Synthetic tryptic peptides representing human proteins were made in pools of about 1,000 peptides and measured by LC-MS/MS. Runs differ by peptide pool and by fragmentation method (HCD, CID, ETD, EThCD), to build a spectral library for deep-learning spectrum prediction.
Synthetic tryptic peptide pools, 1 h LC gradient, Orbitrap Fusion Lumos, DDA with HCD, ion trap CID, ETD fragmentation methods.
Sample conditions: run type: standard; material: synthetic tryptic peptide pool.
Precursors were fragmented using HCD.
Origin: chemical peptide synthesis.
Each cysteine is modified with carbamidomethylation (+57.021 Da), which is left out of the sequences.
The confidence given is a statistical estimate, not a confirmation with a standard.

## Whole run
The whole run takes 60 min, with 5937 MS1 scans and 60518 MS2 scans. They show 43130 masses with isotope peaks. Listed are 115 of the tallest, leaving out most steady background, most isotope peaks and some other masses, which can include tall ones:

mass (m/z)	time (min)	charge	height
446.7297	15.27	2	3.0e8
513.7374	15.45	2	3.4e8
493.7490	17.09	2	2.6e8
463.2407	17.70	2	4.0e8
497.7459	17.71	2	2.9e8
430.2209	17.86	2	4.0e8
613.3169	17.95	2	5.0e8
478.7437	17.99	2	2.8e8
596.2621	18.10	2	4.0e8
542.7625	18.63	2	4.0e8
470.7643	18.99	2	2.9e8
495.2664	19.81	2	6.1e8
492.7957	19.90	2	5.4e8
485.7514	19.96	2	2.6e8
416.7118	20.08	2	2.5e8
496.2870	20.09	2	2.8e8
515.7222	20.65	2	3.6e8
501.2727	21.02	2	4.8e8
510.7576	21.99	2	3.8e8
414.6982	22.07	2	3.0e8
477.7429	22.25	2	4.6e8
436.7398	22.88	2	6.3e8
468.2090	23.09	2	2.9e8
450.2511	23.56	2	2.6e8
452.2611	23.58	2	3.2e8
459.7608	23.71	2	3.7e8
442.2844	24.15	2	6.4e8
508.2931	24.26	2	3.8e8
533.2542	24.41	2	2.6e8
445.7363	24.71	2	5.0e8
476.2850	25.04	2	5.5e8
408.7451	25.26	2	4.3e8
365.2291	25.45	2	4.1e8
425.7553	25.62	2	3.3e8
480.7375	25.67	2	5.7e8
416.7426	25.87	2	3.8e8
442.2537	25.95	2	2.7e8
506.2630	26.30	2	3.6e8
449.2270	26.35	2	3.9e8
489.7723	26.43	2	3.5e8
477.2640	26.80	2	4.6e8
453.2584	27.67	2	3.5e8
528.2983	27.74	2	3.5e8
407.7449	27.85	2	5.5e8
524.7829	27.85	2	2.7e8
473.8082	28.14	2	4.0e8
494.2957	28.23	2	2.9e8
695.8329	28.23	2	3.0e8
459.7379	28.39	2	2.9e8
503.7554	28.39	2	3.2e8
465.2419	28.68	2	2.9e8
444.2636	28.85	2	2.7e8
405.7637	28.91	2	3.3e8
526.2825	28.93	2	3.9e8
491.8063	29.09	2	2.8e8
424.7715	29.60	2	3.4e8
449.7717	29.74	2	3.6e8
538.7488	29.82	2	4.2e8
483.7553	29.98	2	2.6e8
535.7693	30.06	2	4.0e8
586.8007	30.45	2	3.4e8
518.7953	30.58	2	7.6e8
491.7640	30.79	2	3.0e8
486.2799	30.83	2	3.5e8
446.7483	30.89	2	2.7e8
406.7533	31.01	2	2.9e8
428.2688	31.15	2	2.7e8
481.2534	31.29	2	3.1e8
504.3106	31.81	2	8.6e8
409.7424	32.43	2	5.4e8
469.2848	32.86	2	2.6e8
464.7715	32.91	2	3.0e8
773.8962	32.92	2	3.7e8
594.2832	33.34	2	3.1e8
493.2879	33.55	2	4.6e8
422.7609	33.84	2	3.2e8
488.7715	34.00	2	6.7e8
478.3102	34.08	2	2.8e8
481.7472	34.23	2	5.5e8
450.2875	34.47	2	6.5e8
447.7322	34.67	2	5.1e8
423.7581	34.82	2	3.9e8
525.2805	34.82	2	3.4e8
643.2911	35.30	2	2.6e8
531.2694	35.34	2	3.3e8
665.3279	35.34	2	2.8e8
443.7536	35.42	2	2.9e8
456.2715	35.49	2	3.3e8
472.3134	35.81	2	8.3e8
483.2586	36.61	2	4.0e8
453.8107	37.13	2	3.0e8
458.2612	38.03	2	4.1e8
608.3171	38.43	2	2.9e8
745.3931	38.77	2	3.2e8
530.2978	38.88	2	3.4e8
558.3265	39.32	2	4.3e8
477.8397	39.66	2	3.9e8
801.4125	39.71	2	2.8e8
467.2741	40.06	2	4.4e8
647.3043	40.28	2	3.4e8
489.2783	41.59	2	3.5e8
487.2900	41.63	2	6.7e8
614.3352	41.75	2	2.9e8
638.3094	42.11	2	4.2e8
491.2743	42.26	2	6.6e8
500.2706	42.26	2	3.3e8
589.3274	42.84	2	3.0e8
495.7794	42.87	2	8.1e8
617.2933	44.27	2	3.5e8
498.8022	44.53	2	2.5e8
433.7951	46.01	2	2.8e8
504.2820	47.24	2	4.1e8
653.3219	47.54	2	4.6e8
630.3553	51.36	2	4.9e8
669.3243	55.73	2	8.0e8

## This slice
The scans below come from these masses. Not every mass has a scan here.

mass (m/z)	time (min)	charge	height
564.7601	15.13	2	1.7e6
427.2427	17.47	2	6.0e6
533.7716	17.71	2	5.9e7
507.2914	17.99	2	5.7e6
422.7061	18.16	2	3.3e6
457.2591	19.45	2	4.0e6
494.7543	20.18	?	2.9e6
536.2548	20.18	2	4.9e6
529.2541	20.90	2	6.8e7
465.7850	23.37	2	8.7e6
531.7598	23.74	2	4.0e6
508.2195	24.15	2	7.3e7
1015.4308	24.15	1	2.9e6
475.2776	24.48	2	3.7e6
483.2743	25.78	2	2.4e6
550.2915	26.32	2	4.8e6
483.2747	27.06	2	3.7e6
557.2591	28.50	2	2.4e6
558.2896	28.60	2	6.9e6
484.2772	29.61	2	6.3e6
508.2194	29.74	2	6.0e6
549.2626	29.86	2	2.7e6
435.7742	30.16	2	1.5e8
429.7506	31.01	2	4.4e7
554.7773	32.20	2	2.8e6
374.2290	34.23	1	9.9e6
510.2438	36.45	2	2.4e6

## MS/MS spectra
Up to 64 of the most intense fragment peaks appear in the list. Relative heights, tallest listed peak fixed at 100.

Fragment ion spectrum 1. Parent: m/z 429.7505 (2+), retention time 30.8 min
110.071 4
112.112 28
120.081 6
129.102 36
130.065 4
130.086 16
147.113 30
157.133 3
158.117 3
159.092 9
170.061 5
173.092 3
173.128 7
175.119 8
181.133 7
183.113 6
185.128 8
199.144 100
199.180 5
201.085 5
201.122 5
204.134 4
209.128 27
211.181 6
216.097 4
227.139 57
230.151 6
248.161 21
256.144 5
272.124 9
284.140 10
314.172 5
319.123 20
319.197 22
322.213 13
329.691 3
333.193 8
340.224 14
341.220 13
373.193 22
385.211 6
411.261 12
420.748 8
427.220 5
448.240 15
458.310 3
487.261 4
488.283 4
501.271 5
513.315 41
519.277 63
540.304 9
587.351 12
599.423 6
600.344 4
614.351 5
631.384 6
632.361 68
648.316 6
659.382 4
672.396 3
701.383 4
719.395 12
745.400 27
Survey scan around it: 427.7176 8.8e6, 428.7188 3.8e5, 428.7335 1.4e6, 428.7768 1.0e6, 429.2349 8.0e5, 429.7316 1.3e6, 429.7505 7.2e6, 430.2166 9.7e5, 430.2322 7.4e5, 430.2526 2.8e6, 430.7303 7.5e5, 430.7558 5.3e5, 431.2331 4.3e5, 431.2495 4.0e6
Fragment ions: 147.113 is y1+ +K; 248.161 is y2+ +T; 319.197 is y3+ +A; 448.240 is y4+ +E; 519.277 is y5+ +A; 632.361 is y6+ +L; 719.395 is y7+ +S; 227.139 is b2+ +[+26.0157]-LS; 340.224 is b3+ +L; 411.261 is b4+ +A; 540.304 is b5+ +E; 129.102 is y1-H2O+; 130.086 is y1-NH3+; 230.151 is y2-H2O+; 501.271 is y5-H2O+; 614.351 is y6-H2O+; 701.383 is y7-H2O+; 209.128 is b2-H2O+; 322.213 is b3-H2O+; 112.112 is a1+; 199.144 is a2+; 420.748 is prec-H2O++; 157.133 is int. LA-CO; 173.092 is int. AT; 173.128 is int. SL-CO; 183.113 is int. SL-H2O; 185.128 is int. LA; 201.085 is int. AE; 201.122 is int. SL; 272.124 is int. AEA; 314.172 is int. LAE; 385.211 is int. LAEA
Assignment: [+26.0157]-LSLAEATK (high, 90%)

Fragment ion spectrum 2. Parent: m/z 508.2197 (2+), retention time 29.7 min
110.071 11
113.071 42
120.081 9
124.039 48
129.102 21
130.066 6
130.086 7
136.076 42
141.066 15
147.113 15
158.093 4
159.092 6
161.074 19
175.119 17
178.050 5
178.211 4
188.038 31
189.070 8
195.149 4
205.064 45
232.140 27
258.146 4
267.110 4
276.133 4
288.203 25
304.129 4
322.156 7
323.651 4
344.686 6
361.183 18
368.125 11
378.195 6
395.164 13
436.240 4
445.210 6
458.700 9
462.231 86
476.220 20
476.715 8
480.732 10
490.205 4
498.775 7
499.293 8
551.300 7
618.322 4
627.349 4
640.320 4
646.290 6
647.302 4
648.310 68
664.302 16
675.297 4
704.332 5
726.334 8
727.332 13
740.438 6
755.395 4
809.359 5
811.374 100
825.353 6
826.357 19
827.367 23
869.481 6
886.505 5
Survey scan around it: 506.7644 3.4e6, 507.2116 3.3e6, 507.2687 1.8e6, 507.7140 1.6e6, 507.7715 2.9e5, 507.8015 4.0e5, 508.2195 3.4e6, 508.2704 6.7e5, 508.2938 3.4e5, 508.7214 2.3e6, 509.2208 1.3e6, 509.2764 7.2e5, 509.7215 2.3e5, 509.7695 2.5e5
Fragment ions: 175.119 is y1+ +R; 232.140 is y2+ +G; 361.183 is y3+ +E; 462.231 is y4+ +T; 648.310 is y5+ +W; 811.374 is y6+ +Y; 205.064 is b2+ +GM[+15.9949]; 368.125 is b3+ +Y; 158.093 is y1-NH3+; 141.066 is b2-CH4SO+; 304.129 is b3-CH4SO+; 490.205 is b4-CH4SO+; 476.220 is prec-CH4SO++; 136.076 is Imm-Y; 159.092 is Imm-W
Assignment: GM[+15.9949]YWTEGR (very high, 99%)

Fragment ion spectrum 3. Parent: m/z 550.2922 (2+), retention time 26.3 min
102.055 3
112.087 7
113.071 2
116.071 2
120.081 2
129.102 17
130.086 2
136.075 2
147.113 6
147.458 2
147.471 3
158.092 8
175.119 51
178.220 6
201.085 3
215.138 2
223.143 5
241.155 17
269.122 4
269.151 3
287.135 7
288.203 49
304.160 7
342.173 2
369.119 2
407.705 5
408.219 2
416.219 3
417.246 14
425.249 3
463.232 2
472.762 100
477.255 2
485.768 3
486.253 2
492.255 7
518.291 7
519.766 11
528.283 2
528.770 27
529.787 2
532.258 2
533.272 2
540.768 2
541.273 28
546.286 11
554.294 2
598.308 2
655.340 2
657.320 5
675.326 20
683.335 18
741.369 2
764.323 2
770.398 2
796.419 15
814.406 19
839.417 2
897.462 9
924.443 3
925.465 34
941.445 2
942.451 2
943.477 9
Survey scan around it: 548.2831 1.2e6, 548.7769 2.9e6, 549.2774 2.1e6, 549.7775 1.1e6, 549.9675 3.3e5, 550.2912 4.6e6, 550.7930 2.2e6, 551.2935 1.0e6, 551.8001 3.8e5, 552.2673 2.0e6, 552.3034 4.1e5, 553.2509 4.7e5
Fragment ions: 175.119 is y1+ +R; 304.160 is y2+ +E; 417.246 is y3+ +I; 546.286 is y4+ +E; 675.326 is y5+ +E; 416.219 is y6++ +R; 472.762 is y7++ +L; 269.151 is b2+ +[+26.0157]-EL; 425.249 is b3+ +R; 554.294 is b4+ +E; 683.335 is b5+ +E; 342.173 is b5++; 796.419 is b6+ +I; 925.465 is b7+ +E; 463.232 is b7++; 158.092 is y1-NH3+; 287.135 is y2-NH3+; 528.283 is y4-H2O+; 657.320 is y5-H2O+; 814.406 is y6-NH3+; 407.705 is y6-NH3++; 408.219 is b3-NH3+; 241.155 is a2+; 655.340 is a5+; 897.462 is a7+; 102.055 is Imm-E; 112.087 is Imm-R-NH3
Assignment: [+26.0157]-ELREEIER (high, 85%)

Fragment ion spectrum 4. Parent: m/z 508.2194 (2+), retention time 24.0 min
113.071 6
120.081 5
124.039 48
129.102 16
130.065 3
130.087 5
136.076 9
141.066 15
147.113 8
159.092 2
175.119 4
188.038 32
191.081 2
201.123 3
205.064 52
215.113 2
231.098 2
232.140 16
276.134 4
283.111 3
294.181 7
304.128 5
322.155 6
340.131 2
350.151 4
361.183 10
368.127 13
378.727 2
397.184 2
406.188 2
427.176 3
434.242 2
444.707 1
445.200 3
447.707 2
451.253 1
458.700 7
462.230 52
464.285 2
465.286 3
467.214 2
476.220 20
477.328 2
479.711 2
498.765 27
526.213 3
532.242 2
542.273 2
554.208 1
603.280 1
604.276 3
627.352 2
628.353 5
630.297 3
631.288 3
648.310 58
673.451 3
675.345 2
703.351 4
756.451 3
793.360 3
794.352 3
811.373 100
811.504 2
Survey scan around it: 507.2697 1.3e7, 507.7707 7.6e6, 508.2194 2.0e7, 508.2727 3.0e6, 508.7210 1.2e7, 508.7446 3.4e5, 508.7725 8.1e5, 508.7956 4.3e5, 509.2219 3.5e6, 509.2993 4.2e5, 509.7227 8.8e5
The same precursor as scan 2, but 6 min earlier. Shared peaks include scan 2's b2+, b3+, y1+, y2+, y3+, y4+, y5+ and y6+.
Fragment ions: 175.119 is y1+ +R; 232.140 is y2+ +G; 361.183 is y3+ +E; 462.230 is y4+ +T; 648.310 is y5+ +W; 811.373 is y6+ +Y; 406.188 is y6++; 479.711 is y7++ +M[+15.9949]; 205.064 is b2+ +GM[+15.9949]; 368.127 is b3+ +Y; 554.208 is b4+ +W; 215.113 is y2-NH3+; 445.200 is y4-NH3+; 630.297 is y5-H2O+; 631.288 is y5-NH3+; 793.360 is y6-H2O+; 794.352 is y6-NH3+; 397.184 is y6-H2O++; 447.707 is y7-CH4SO++; 141.066 is b2-CH4SO+; 304.128 is b3-CH4SO+; 340.131 is a3+; 526.213 is a4+; 476.220 is prec-CH4SO++; 231.098 is int. TE; 322.155 is int. YW-CO; 350.151 is int. YW; 136.076 is Imm-Y; 159.092 is Imm-W
Assignment: GM[+15.9949]YWTEGR (very high, 99%)

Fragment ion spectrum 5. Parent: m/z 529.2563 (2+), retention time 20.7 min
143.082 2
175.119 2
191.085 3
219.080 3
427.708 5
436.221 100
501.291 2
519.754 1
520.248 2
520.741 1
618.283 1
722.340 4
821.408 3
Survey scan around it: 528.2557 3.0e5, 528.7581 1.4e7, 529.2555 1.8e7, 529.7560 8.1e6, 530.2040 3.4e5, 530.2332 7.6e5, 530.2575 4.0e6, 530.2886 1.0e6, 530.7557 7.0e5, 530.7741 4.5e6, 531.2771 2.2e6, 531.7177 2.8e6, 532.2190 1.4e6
Fragment ions: 175.119 is y1+ +R; 219.080 is b2+ +SM; 722.340 is y5-NH3+; 821.408 is y6-NH3+; 191.085 is a2+; 519.754 is prec-H2O++; 520.248 is prec-NH3++
Assignment: SMVTRCFR via the M+1 peak (moderate, 65%)

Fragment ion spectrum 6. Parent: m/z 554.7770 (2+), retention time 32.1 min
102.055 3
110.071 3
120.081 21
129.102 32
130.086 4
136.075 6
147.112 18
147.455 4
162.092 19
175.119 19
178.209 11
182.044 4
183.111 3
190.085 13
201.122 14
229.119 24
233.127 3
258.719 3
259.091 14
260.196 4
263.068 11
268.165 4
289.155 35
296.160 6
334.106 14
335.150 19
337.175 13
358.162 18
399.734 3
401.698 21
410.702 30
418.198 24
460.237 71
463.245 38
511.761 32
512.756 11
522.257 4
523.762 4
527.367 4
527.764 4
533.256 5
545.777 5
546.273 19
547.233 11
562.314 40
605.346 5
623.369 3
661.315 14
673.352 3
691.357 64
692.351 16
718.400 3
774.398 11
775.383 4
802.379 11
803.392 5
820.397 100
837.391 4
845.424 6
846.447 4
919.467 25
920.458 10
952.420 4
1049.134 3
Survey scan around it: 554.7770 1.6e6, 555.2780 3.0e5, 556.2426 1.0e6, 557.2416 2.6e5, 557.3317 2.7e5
Fragment ions: 175.119 is y1+ +R; 335.150 is y2+ +C; 463.245 is y3+ +K; 562.314 is y4+ +V; 691.357 is y5+ +E; 820.397 is y6+ +E; 410.702 is y6++; 919.467 is y7+ +V; 460.237 is y7++; 190.085 is b1+ +[+42.0106]-F; 289.155 is b2+ +V; 418.198 is b3+ +E; 547.233 is b4+ +E; 774.398 is b6+ +VK; 673.352 is y5-H2O+; 337.175 is y5-H2O++; 802.379 is y6-H2O+; 401.698 is y6-H2O++; 162.092 is a1+; 545.777 is prec-H2O++; 201.122 is int. VE-CO; 229.119 is int. VE; 259.091 is int. EE; 358.162 is int. VEE; 102.055 is Imm-E; 120.081 is Imm-F
Assignment: [+42.0106]-FVEEVKCR (high, 85%)

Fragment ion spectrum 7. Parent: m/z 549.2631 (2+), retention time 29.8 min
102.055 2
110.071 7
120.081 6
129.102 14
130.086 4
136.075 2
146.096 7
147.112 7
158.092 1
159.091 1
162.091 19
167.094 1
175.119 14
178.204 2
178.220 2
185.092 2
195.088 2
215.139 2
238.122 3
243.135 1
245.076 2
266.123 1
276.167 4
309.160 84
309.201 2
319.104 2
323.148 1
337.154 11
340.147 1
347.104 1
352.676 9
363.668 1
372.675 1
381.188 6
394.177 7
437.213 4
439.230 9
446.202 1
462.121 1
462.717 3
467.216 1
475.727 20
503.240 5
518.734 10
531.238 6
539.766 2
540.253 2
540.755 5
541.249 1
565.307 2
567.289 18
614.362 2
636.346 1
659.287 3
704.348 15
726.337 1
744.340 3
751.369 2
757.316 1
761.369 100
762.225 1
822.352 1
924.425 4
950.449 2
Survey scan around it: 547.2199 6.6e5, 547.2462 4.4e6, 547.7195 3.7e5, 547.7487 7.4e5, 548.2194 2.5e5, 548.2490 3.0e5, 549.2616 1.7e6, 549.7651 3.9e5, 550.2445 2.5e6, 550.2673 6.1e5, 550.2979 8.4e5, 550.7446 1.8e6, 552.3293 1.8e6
Fragment ions: 175.119 is y1+ +R; 276.167 is y2+ +T; 439.230 is y3+ +Y; 567.289 is y4+ +Q; 704.348 is y5+ +H; 352.676 is y5++; 761.369 is y6+ +G; 381.188 is y6++; 924.425 is y7+ +Y; 462.717 is y7++; 337.154 is b2+ +[+26.0157]-FY; 394.177 is b3+ +G; 531.238 is b4+ +H; 266.123 is b4++; 659.287 is b5+ +Q; 822.352 is b6+ +Y; 158.092 is y1-NH3+; 744.340 is y6-NH3+; 372.675 is y6-NH3++; 146.096 is a1+; 309.160 is a2+; 503.240 is a4+; 540.253 is prec-H2O++; 540.755 is prec-NH3++; 167.094 is int. GH-CO; 195.088 is int. GH; 323.148 is int. GHQ; 110.071 is Imm-H; 120.081 is Imm-F; 136.075 is Imm-Y
Assignment: [+26.0157]-FYGHQYTR (low, 60%)

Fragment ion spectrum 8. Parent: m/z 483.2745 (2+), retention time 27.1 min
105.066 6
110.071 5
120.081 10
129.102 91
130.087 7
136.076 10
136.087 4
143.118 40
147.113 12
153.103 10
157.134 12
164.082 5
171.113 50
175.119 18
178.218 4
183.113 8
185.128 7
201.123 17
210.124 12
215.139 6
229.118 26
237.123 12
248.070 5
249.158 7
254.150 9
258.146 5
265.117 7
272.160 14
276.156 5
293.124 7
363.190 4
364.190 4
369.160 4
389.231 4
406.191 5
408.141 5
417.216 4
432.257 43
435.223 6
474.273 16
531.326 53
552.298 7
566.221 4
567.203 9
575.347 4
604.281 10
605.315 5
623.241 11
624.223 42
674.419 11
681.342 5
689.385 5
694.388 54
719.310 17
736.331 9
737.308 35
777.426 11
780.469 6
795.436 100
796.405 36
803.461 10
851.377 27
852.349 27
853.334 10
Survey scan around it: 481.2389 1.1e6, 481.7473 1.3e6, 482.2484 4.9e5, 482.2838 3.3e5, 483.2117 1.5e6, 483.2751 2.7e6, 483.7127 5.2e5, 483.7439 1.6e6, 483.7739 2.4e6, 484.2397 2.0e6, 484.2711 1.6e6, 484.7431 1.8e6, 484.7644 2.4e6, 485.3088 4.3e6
Fragment ions: 175.119 is y1+ +R; 432.257 is y4+ +GSL; 531.326 is y5+ +V; 694.388 is y6+ +Y; 795.436 is y7+ +T; 171.113 is b1+ +[+42.0106]-K; 272.160 is b2+ +T; 435.223 is b3+ +Y; 777.426 is y7-H2O+; 254.150 is b2-H2O+; 417.216 is b3-H2O+; 143.118 is a1+; 474.273 is prec-H2O++; 183.113 is int. SL-H2O; 201.123 is int. SL; 237.123 is int. TY-CO; 258.146 is int. GSL; 265.117 is int. TY; 136.076 is Imm-Y
Assignment: [+42.0106]-KTYVGSLR (high, 90%)

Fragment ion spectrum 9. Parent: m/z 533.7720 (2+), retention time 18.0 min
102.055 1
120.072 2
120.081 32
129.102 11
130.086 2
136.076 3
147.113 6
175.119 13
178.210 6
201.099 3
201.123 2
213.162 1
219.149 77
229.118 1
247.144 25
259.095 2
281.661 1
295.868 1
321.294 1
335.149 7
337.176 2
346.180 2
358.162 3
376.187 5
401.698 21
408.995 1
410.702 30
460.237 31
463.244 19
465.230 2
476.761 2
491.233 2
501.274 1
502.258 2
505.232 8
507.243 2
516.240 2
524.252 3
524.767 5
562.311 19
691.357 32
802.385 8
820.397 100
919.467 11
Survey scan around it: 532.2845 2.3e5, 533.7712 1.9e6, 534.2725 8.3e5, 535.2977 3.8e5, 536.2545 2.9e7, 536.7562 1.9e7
Compared with scan 6, the neutral mass is about 42.01 Da lighter. Recurring here: that scan's y2+, y3+, y4+, y5+, y6+, y6++, y7+ and y7++. Moved by the same mass: scan 6's b2+ to 247.144, b3+ to 376.187, b4+ to 505.232.
Fragment ions: 175.119 is y1+ +R; 335.149 is y2+ +C; 463.244 is y3+ +K; 562.311 is y4+ +V; 281.661 is y4++; 691.357 is y5+ +E; 346.180 is y5++; 820.397 is y6+ +E; 410.702 is y6++; 919.467 is y7+ +V; 460.237 is y7++; 247.144 is b2+ +FV; 376.187 is b3+ +E; 505.232 is b4+ +E; 337.176 is y5-H2O++; 802.385 is y6-H2O+; 401.698 is y6-H2O++; 219.149 is a2+; 524.767 is prec-H2O++; 201.123 is int. VE-CO; 229.118 is int. VE; 259.095 is int. EE; 358.162 is int. VEE; 102.055 is Imm-E; 120.081 is Imm-F
Assignment: FVEEVKCR (high, 95%)

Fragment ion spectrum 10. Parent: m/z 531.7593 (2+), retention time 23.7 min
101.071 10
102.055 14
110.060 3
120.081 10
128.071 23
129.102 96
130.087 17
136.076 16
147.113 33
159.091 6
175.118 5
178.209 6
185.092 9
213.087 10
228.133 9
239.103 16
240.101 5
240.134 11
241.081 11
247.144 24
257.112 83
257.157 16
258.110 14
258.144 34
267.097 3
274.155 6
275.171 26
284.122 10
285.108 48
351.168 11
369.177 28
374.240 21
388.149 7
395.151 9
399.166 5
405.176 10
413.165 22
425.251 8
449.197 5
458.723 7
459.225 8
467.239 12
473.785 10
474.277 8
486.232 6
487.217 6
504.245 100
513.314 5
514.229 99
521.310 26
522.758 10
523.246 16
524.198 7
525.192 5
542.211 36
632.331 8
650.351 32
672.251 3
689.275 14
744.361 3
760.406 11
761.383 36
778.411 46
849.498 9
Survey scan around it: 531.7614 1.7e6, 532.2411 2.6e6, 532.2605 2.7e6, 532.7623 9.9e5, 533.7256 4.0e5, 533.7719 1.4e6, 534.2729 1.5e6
Fragment ions: 147.113 is y1+ +K; 275.171 is y2+ +Q; 374.240 is y3+ +V; 521.310 is y4+ +F; 650.351 is y5+ +E; 778.411 is y6+ +Q; 285.108 is b2+ +[+26.0157]-EE; 413.165 is b3+ +Q; 542.211 is b4+ +E; 689.275 is b5+ +F; 129.102 is y1-H2O+; 130.087 is y1-NH3+; 258.144 is y2-NH3+; 760.406 is y6-H2O+; 761.383 is y6-NH3+; 267.097 is b2-H2O+; 395.151 is b3-H2O+; 524.198 is b4-H2O+; 672.251 is b5-NH3+; 128.071 is a1+; 257.112 is a2+; 522.758 is prec-H2O++; 523.246 is prec-NH3++; 228.133 is int. VQ; 247.144 is int. FV; 258.110 is int. EQ; 405.176 is int. QEF; 504.245 is int. QEFV; 101.071 is Imm-Q; 102.055 is Imm-E; 120.081 is Imm-F
Assignment: [+26.0157]-EEQEFVQK (high, 90%)

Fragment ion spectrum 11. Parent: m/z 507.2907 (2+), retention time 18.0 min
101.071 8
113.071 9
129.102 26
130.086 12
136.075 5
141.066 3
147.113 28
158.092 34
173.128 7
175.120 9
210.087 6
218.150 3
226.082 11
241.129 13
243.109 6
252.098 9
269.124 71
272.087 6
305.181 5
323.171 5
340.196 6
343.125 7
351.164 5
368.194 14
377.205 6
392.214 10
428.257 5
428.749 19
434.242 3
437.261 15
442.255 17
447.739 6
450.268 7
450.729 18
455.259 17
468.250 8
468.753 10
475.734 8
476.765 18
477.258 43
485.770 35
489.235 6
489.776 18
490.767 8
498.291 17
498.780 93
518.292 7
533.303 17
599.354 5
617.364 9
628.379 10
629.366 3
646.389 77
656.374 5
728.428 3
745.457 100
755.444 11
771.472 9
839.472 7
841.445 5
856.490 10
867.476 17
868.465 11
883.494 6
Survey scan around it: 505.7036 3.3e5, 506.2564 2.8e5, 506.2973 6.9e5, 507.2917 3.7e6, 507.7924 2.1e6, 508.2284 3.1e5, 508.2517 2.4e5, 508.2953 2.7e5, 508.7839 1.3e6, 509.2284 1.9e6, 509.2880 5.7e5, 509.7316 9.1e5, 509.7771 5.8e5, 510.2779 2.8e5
Fragment ions: 147.113 is y1+ +K; 377.205 is y3+ +TE; 533.303 is y4+ +R; 646.389 is y5+ +L; 745.457 is y6+ +V; 437.261 is y7++ +Q; 141.066 is b1+ +[+26.0157]-N; 269.124 is b2+ +Q; 368.194 is b3+ +V; 867.476 is b7+; 434.242 is b7++; 129.102 is y1-H2O+; 130.086 is y1-NH3+; 628.379 is y5-H2O+; 629.366 is y5-NH3+; 728.428 is y6-NH3+; 856.490 is y7-NH3+; 428.257 is y7-H2O++; 428.749 is y7-NH3++; 252.098 is b2-NH3+; 351.164 is b3-NH3+; 113.071 is a1+; 241.129 is a2+; 340.196 is a3+; 839.472 is a7+; 498.291 is prec-H2O++; 498.780 is prec-NH3++; 101.071 is Imm-Q
Assignment: [+26.0157]-NQVLRTEK (high, 85%)

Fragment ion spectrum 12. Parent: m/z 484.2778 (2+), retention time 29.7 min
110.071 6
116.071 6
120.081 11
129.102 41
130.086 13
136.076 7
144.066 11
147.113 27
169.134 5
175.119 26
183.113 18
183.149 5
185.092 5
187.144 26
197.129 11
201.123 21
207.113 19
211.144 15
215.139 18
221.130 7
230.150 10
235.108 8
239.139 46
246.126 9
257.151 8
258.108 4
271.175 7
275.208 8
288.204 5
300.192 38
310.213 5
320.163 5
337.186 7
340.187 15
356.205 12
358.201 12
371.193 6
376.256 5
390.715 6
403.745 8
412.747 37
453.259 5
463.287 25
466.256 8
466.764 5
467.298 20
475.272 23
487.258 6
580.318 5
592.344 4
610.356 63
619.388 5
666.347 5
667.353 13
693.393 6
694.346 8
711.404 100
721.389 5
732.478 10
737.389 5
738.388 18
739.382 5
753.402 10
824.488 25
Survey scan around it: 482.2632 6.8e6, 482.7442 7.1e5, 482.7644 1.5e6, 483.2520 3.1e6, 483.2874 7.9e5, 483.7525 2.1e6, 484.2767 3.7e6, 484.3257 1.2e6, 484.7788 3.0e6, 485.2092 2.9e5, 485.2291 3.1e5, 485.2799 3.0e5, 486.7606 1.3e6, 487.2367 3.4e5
Fragment ions: 147.113 is y1+ +K; 275.208 is y2+ +K; 376.256 is y3+ +T; 463.287 is y4+ +S; 610.356 is y5+ +F; 711.404 is y6+ +T; 356.205 is y6++; 824.488 is y7+ +L; 412.747 is y7++; 144.066 is b1+ +[+42.0106]-T; 257.151 is b2+ +L; 358.201 is b3+ +T; 129.102 is y1-H2O+; 130.086 is y1-NH3+; 592.344 is y5-H2O+; 693.393 is y6-H2O+; 403.745 is y7-H2O++; 239.139 is b2-H2O+; 340.187 is b3-H2O+; 487.258 is b4-H2O+; 116.071 is a1+; 475.272 is prec-H2O++; 187.144 is int. LT-CO; 197.129 is int. LT-H2O; 207.113 is int. FS-CO; 215.139 is int. LT; 230.150 is int. TK; 235.108 is int. FS; 120.081 is Imm-F
Assignment: [+42.0106]-TLTFSTKK (high, 90%)

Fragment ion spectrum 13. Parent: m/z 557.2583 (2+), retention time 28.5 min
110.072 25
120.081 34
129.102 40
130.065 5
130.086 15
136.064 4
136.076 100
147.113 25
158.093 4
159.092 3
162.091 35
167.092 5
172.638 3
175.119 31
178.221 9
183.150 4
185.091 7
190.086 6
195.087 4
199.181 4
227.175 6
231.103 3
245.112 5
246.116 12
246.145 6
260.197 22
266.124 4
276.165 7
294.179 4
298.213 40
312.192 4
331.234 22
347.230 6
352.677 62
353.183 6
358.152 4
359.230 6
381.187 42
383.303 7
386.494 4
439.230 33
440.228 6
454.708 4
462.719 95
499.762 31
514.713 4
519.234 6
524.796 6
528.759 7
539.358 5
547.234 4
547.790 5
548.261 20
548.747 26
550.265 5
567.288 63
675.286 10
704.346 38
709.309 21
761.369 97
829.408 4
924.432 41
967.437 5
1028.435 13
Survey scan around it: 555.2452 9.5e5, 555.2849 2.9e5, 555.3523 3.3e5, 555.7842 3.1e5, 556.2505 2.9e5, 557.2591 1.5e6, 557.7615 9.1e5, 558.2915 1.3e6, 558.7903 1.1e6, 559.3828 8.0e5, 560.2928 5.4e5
Fragment ions: 175.119 is y1+ +R; 276.165 is y2+ +T; 439.230 is y3+ +Y; 567.288 is y4+ +Q; 704.346 is y5+ +H; 352.677 is y5++; 761.369 is y6+ +G; 381.187 is y6++; 924.432 is y7+ +Y; 462.719 is y7++; 190.086 is b1+ +[+42.0106]-F; 547.234 is b4+ +YGH; 675.286 is b5+ +Q; 158.093 is y1-NH3+; 550.265 is y4-NH3+; 162.091 is a1+; 519.234 is a4+; 548.747 is prec-NH3++; 167.092 is int. GH-CO; 195.087 is int. GH; 266.124 is int. HQ; 358.152 is int. YGH; 110.072 is Imm-H; 120.081 is Imm-F; 136.076 is Imm-Y
Assignment: [+42.0106]-FYGHQYTR (high, 90%)

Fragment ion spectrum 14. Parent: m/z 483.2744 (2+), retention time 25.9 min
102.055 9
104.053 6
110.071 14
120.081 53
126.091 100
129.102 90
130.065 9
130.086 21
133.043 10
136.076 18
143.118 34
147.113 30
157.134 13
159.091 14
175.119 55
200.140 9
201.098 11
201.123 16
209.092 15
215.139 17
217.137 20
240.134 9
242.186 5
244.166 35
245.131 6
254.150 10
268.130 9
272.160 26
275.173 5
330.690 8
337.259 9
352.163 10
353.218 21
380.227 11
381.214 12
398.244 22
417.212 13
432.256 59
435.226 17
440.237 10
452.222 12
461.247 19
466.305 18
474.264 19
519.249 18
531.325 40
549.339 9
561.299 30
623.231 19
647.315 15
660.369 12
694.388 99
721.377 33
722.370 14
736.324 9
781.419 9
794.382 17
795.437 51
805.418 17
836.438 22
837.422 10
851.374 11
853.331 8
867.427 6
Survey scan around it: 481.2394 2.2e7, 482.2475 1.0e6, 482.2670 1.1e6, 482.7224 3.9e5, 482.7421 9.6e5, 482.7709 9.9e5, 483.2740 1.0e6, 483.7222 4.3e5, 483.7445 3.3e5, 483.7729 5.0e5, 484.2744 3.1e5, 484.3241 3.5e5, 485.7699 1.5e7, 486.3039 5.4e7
The same precursor as scan 8. The peaks in common include that scan's b2+, b3+, y1+, y4+, y5+, y6+ and y7+.
Fragment ions: 175.119 is y1+ +R; 432.256 is y4+ +GSL; 531.325 is y5+ +V; 694.388 is y6+ +Y; 795.437 is y7+ +T; 272.160 is b2+ +[+42.0106]-KT; 435.226 is b3+ +Y; 254.150 is b2-H2O+; 417.212 is b3-H2O+; 143.118 is a1+; 244.166 is a2+; 474.264 is prec-H2O++; 136.076 is Imm-Y
Assignment: [+42.0106]-KTYVGSLR (high, 90%)

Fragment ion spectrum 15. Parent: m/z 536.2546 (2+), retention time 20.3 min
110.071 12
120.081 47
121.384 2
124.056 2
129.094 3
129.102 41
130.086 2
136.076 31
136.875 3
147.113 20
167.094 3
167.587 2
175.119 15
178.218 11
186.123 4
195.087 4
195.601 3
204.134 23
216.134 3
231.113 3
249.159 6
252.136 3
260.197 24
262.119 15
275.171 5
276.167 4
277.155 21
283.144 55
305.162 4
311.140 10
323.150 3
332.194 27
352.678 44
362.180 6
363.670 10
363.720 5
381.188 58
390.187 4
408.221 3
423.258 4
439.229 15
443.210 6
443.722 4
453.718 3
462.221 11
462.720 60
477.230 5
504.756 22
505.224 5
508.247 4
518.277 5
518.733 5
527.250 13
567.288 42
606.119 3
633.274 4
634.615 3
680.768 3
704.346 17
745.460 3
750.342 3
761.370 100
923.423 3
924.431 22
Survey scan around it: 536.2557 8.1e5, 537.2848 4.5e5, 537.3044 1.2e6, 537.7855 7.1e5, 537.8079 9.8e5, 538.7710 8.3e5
Relative to scan 13, this peptide measures about 42.01 Da lighter. Recurring here: scan 13's y3+, y4+, y5+, y5++, y6+, y6++, y7+ and y7++. Shifted by that mass: that scan's b4+ to 505.224, b5+ to 633.274.
Fragment ions: 175.119 is y1+ +R; 276.167 is y2+ +T; 439.229 is y3+ +Y; 567.288 is y4+ +Q; 704.346 is y5+ +H; 352.678 is y5++; 761.370 is y6+ +G; 381.188 is y6++; 924.431 is y7+ +Y; 462.720 is y7++; 311.140 is b2+ +FY; 505.224 is b4+ +GH; 633.274 is b5+ +Q; 453.718 is y7-H2O++; 283.144 is a2+; 527.250 is prec-H2O++; 167.094 is int. GH-CO; 195.087 is int. GH; 110.071 is Imm-H; 120.081 is Imm-F; 136.076 is Imm-Y
Assignment: FYGHQYTR (very high, 99%)

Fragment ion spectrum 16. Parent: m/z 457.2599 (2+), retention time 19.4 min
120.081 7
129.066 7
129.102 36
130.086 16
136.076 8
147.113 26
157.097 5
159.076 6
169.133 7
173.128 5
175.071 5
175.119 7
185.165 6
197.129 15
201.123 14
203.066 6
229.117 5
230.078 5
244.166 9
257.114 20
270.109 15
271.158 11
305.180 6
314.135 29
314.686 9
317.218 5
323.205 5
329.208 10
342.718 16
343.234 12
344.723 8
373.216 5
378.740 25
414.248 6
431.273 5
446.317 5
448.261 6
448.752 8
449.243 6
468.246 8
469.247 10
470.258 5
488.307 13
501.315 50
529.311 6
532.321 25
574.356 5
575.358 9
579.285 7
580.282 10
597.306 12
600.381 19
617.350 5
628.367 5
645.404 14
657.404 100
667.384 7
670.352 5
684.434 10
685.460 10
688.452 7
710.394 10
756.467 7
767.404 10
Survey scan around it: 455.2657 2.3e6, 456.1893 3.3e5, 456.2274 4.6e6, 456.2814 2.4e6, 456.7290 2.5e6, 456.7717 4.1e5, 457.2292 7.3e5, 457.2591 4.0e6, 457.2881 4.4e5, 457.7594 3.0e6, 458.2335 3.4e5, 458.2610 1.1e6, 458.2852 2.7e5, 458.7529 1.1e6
Fragment ions: 147.113 is y1+ +K; 244.166 is y2+ +P; 501.315 is y4+ +TR; 600.381 is y5+ +V; 657.404 is y6+ +G; 329.208 is y6++; 756.467 is y7+ +V; 378.740 is y7++; 257.114 is b2+ +[+42.0106]-DV; 314.135 is b3+ +G; 670.352 is b6+ +VTR; 767.404 is b7+ +P; 129.102 is y1-H2O+; 130.086 is y1-NH3+; 229.117 is a2+; 157.097 is int. VG; 173.128 is int. VT-CO; 201.123 is int. VT; 414.248 is int. GVTR
Assignment: [+42.0106]-DVGVTRPK (high, 85%)

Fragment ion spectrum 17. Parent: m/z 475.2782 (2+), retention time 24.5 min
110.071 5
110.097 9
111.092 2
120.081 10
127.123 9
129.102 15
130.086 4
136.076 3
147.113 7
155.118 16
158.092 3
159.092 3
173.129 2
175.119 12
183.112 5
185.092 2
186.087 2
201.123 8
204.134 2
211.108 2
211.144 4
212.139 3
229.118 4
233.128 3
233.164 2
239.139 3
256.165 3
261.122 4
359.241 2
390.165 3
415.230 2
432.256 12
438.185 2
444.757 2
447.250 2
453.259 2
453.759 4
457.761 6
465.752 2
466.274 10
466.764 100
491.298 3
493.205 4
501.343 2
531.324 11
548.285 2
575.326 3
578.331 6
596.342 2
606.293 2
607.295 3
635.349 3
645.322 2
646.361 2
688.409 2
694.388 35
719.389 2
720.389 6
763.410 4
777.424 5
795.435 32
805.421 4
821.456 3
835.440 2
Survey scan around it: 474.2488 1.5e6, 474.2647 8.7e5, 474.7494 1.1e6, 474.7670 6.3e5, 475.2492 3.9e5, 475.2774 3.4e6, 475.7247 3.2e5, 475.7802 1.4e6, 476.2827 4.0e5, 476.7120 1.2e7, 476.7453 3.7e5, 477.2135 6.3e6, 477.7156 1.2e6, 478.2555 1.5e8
Relative to scan 14, this peptide measures about 15.99 Da lighter. Shared peaks include scan 14's y1+, y4+, y5+, y6+ and y7+. Moved by the same mass: scan 14's b2+ to 256.165.
Fragment ions: 175.119 is y1+ +R; 432.256 is y4+ +GSL; 531.324 is y5+ +V; 694.388 is y6+ +Y; 795.435 is y7+ +T; 155.118 is b1+ +[+26.0157]-K; 256.165 is b2+ +T; 158.092 is y1-NH3+; 415.230 is y4-NH3+; 777.424 is y7-H2O+; 239.139 is b2-NH3+; 645.322 is b6-NH3+; 127.123 is a1+; 466.274 is prec-H2O++; 466.764 is prec-NH3++; 173.129 is int. SL-CO; 183.112 is int. SL-H2O; 201.123 is int. SL; 136.076 is Imm-Y
Assignment: [+26.0157]-KTYVGSLR (high, 90%)

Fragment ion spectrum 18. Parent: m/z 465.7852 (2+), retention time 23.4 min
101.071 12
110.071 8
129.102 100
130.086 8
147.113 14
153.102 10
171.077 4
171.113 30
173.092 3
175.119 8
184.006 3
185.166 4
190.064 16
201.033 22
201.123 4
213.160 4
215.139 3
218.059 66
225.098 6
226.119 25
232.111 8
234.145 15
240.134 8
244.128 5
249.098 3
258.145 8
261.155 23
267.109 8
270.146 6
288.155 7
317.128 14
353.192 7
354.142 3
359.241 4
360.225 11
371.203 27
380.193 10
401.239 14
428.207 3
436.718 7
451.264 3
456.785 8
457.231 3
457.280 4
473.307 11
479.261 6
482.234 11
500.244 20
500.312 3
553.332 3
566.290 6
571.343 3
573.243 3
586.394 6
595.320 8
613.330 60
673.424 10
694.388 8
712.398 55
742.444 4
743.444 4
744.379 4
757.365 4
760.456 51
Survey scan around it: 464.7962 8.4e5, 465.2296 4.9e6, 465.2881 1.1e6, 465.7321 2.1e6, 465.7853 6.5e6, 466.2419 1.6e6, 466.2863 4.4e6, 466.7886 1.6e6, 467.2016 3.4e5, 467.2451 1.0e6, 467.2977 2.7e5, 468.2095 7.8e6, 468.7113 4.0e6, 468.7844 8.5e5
Fragment ions: 147.113 is y1+ +K; 261.155 is y2+ +N; 360.225 is y3+ +V; 473.307 is y4+ +L; 586.394 is y5+ +I; 673.424 is y6+ +S; 760.456 is y7+ +S; 171.113 is b1+ +[+42.0106]-K; 258.145 is b2+ +S; 571.343 is b5+ +SIL; 129.102 is y1-H2O+; 130.086 is y1-NH3+; 244.128 is y2-NH3+; 742.444 is y7-H2O+; 240.134 is b2-H2O+; 553.332 is b5-H2O+; 270.146 is int. SSI-H2O; 288.155 is int. SSI; 401.239 is int. SSIL
Assignment: [+42.0106]-KSSILVNK (high, 90%)

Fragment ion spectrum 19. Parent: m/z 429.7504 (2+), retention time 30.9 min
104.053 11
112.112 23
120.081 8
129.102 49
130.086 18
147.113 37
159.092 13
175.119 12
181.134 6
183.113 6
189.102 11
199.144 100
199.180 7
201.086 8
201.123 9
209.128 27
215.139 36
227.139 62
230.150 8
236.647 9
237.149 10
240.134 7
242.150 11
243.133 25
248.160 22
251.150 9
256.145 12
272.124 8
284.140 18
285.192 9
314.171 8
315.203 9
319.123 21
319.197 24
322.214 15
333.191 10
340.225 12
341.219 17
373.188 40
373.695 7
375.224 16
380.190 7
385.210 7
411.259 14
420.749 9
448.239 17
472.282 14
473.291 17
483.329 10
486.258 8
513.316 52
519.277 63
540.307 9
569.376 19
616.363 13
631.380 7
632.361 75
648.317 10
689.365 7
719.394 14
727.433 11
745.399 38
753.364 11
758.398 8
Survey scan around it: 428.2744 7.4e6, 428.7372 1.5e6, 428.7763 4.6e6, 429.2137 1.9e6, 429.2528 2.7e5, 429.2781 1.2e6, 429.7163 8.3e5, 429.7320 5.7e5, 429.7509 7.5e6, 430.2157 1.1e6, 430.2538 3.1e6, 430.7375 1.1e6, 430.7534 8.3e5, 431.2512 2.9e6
The same precursor as scan 1 and at about the same time. Shared peaks include scan 1's b5+, y1+, y2+, y3+, y4+, y5+, y6+ and y7+.
Fragment ions: 147.113 is y1+ +K; 248.160 is y2+ +T; 319.197 is y3+ +A; 448.239 is y4+ +E; 519.277 is y5+ +A; 632.361 is y6+ +L; 719.394 is y7+ +S; 227.139 is b2+ +[+26.0157]-LS; 340.225 is b3+ +L; 411.259 is b4+ +A; 540.307 is b5+ +E; 129.102 is y1-H2O+; 130.086 is y1-NH3+; 230.150 is y2-H2O+; 209.128 is b2-H2O+; 322.214 is b3-H2O+; 112.112 is a1+; 199.144 is a2+; 420.749 is prec-H2O++; 183.113 is int. SL-H2O; 201.086 is int. AE; 201.123 is int. SL; 272.124 is int. AEA; 314.171 is int. LAE; 385.210 is int. LAEA
Assignment: [+26.0157]-LSLAEATK (high, 85%)

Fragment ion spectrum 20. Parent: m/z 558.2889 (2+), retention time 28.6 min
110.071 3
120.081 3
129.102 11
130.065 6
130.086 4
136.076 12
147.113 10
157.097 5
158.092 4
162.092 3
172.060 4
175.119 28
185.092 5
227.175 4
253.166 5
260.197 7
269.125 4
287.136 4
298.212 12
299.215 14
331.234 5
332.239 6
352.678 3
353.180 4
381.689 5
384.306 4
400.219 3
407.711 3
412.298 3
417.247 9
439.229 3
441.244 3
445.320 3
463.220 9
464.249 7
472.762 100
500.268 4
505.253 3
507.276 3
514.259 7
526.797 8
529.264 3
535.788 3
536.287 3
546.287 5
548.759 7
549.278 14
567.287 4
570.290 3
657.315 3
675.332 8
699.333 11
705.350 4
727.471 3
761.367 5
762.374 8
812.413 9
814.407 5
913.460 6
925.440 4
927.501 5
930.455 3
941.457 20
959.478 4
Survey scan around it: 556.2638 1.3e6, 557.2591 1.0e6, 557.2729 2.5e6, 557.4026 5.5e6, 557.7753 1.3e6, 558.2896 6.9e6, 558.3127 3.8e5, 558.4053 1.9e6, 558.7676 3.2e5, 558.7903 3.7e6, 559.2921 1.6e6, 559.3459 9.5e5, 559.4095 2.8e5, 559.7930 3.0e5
Against scan 3, this peptide measures about 15.99 Da heavier. Recurring here: scan 3's y1+, y3+, y4+, y5+ and y7++. Moved by the same mass: that scan's b3+ to 441.244, b4+ to 570.290, b5+ to 699.333, b6+ to 812.413, b7+ to 941.457.
Fragment ions: 175.119 is y1+ +R; 417.247 is y3+ +IE; 546.287 is y4+ +E; 675.332 is y5+ +E; 472.762 is y7++ +LR; 172.060 is b1+ +[+42.0106]-E; 441.244 is b3+ +LR; 570.290 is b4+ +E; 699.333 is b5+ +E; 812.413 is b6+ +I; 941.457 is b7+ +E; 158.092 is y1-NH3+; 287.136 is y2-NH3+; 400.219 is y3-NH3+; 529.264 is y4-NH3+; 657.315 is y5-H2O+; 814.407 is y6-NH3+; 407.711 is y6-NH3++; 464.249 is y7-NH3++; 913.460 is a7+; 549.278 is prec-H2O++
Assignment: [+42.0106]-ELREEIER (high, 85%)

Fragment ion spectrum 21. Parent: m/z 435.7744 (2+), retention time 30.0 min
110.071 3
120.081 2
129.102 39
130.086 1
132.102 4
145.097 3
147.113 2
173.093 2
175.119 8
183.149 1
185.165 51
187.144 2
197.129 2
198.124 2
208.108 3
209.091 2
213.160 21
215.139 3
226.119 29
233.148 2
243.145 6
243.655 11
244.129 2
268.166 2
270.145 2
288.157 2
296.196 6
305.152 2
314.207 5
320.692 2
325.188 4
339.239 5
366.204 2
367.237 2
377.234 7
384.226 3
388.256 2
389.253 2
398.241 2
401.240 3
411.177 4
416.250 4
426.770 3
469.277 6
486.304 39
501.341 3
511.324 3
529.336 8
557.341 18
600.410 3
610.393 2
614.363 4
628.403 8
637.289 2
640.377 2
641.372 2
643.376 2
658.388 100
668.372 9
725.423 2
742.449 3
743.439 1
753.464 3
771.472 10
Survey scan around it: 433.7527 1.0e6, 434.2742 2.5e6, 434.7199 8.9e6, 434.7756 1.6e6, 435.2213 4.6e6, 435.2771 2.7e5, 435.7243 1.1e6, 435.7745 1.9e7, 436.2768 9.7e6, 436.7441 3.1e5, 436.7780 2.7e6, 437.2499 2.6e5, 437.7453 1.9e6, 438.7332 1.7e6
Fragment ions: no assignments
Assignment: unknown

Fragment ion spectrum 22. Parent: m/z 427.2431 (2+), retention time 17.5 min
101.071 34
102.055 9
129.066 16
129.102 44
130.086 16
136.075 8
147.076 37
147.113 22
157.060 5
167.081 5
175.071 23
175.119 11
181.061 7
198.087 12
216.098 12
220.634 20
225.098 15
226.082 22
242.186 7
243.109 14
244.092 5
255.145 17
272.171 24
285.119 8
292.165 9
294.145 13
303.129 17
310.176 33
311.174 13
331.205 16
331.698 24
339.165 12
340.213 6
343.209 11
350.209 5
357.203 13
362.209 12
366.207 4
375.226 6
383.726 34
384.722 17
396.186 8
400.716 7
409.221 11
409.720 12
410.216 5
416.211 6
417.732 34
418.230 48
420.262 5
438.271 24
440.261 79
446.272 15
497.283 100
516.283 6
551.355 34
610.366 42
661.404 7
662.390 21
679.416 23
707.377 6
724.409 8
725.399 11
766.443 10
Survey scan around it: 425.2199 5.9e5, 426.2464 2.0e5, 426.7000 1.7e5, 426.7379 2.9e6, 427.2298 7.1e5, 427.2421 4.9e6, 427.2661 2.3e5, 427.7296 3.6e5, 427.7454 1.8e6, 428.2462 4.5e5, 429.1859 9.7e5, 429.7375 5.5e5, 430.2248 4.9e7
Fragment ions: 147.113 is y1+ +K; 310.176 is y2+ +Y; 438.271 is y3+ +K; 551.355 is y4+ +I; 679.416 is y5+ +Q; 340.213 is y5++; 766.443 is y6+ +S; 383.726 is y6++; 175.071 is b2+ +SS; 303.129 is b3+ +Q; 416.211 is b4+ +I; 707.377 is b6+ +KY; 129.102 is y1-H2O+; 130.086 is y1-NH3+; 292.165 is y2-H2O+; 420.262 is y3-H2O+; 662.390 is y5-NH3+; 331.698 is y5-NH3++; 157.060 is b2-H2O+; 285.119 is b3-H2O+; 147.076 is a2+; 101.071 is Imm-Q; 136.075 is Imm-Y
Assignment: SSQIKYK (very high, 99%)

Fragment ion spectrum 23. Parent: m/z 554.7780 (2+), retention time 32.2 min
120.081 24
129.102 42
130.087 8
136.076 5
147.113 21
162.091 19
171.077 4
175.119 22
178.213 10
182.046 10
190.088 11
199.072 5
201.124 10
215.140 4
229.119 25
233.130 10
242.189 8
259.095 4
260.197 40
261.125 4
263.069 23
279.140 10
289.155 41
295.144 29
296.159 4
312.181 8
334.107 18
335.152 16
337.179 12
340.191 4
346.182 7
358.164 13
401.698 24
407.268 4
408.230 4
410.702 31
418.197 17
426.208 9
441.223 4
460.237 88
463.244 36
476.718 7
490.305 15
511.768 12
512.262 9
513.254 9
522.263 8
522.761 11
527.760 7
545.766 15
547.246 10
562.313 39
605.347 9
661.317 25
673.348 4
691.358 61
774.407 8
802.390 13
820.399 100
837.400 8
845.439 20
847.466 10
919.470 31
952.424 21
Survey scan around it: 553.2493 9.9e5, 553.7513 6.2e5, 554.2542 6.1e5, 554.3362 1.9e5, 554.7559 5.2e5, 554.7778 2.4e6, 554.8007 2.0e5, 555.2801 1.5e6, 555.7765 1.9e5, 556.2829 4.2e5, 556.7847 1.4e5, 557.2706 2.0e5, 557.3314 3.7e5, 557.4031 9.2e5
The same precursor as scan 6 and at about the same time. Recurring here: scan 6's y2+, y3+, y4+, y5+, y6+, y6++, y7+ and y7++.
Fragment ions: 175.119 is y1+ +R; 335.152 is y2+ +C; 463.244 is y3+ +K; 562.313 is y4+ +V; 691.358 is y5+ +E; 346.182 is y5++; 820.399 is y6+ +E; 410.702 is y6++; 919.470 is y7+ +V; 460.237 is y7++; 190.088 is b1+ +[+42.0106]-F; 289.155 is b2+ +V; 418.197 is b3+ +E; 547.246 is b4+ +E; 774.407 is b6+ +VK; 673.348 is y5-H2O+; 337.179 is y5-H2O++; 802.390 is y6-H2O+; 401.698 is y6-H2O++; 162.091 is a1+; 545.766 is prec-H2O++; 201.124 is int. VE-CO; 229.119 is int. VE; 259.095 is int. EE; 358.164 is int. VEE; 120.081 is Imm-F
Assignment: [+42.0106]-FVEEVKCR (high, 85%)

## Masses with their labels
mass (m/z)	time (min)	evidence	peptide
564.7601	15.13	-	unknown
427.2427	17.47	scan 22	SSQIKYK
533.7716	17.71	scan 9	FVEEVKCR
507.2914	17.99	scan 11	[+26.0157]-NQVLRTEK
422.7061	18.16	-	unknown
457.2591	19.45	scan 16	[+42.0106]-DVGVTRPK
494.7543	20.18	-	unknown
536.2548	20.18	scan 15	FYGHQYTR
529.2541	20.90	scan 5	SMVTRCFR via the M+1 peak (uncertain)
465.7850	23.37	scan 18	[+42.0106]-KSSILVNK
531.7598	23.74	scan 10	[+26.0157]-EEQEFVQK
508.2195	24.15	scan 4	GM[+15.9949]YWTEGR
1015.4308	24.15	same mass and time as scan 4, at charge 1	GM[+15.9949]YWTEGR
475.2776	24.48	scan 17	[+26.0157]-KTYVGSLR
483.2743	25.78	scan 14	[+42.0106]-KTYVGSLR
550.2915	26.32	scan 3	[+26.0157]-ELREEIER
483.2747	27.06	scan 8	[+42.0106]-KTYVGSLR
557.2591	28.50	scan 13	[+42.0106]-FYGHQYTR
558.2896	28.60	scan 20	[+42.0106]-ELREEIER
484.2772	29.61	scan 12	[+42.0106]-TLTFSTKK
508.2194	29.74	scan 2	GM[+15.9949]YWTEGR
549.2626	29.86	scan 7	[+26.0157]-FYGHQYTR (uncertain)
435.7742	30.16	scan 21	unknown
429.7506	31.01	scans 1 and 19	[+26.0157]-LSLAEATK
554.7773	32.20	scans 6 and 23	[+42.0106]-FVEEVKCR
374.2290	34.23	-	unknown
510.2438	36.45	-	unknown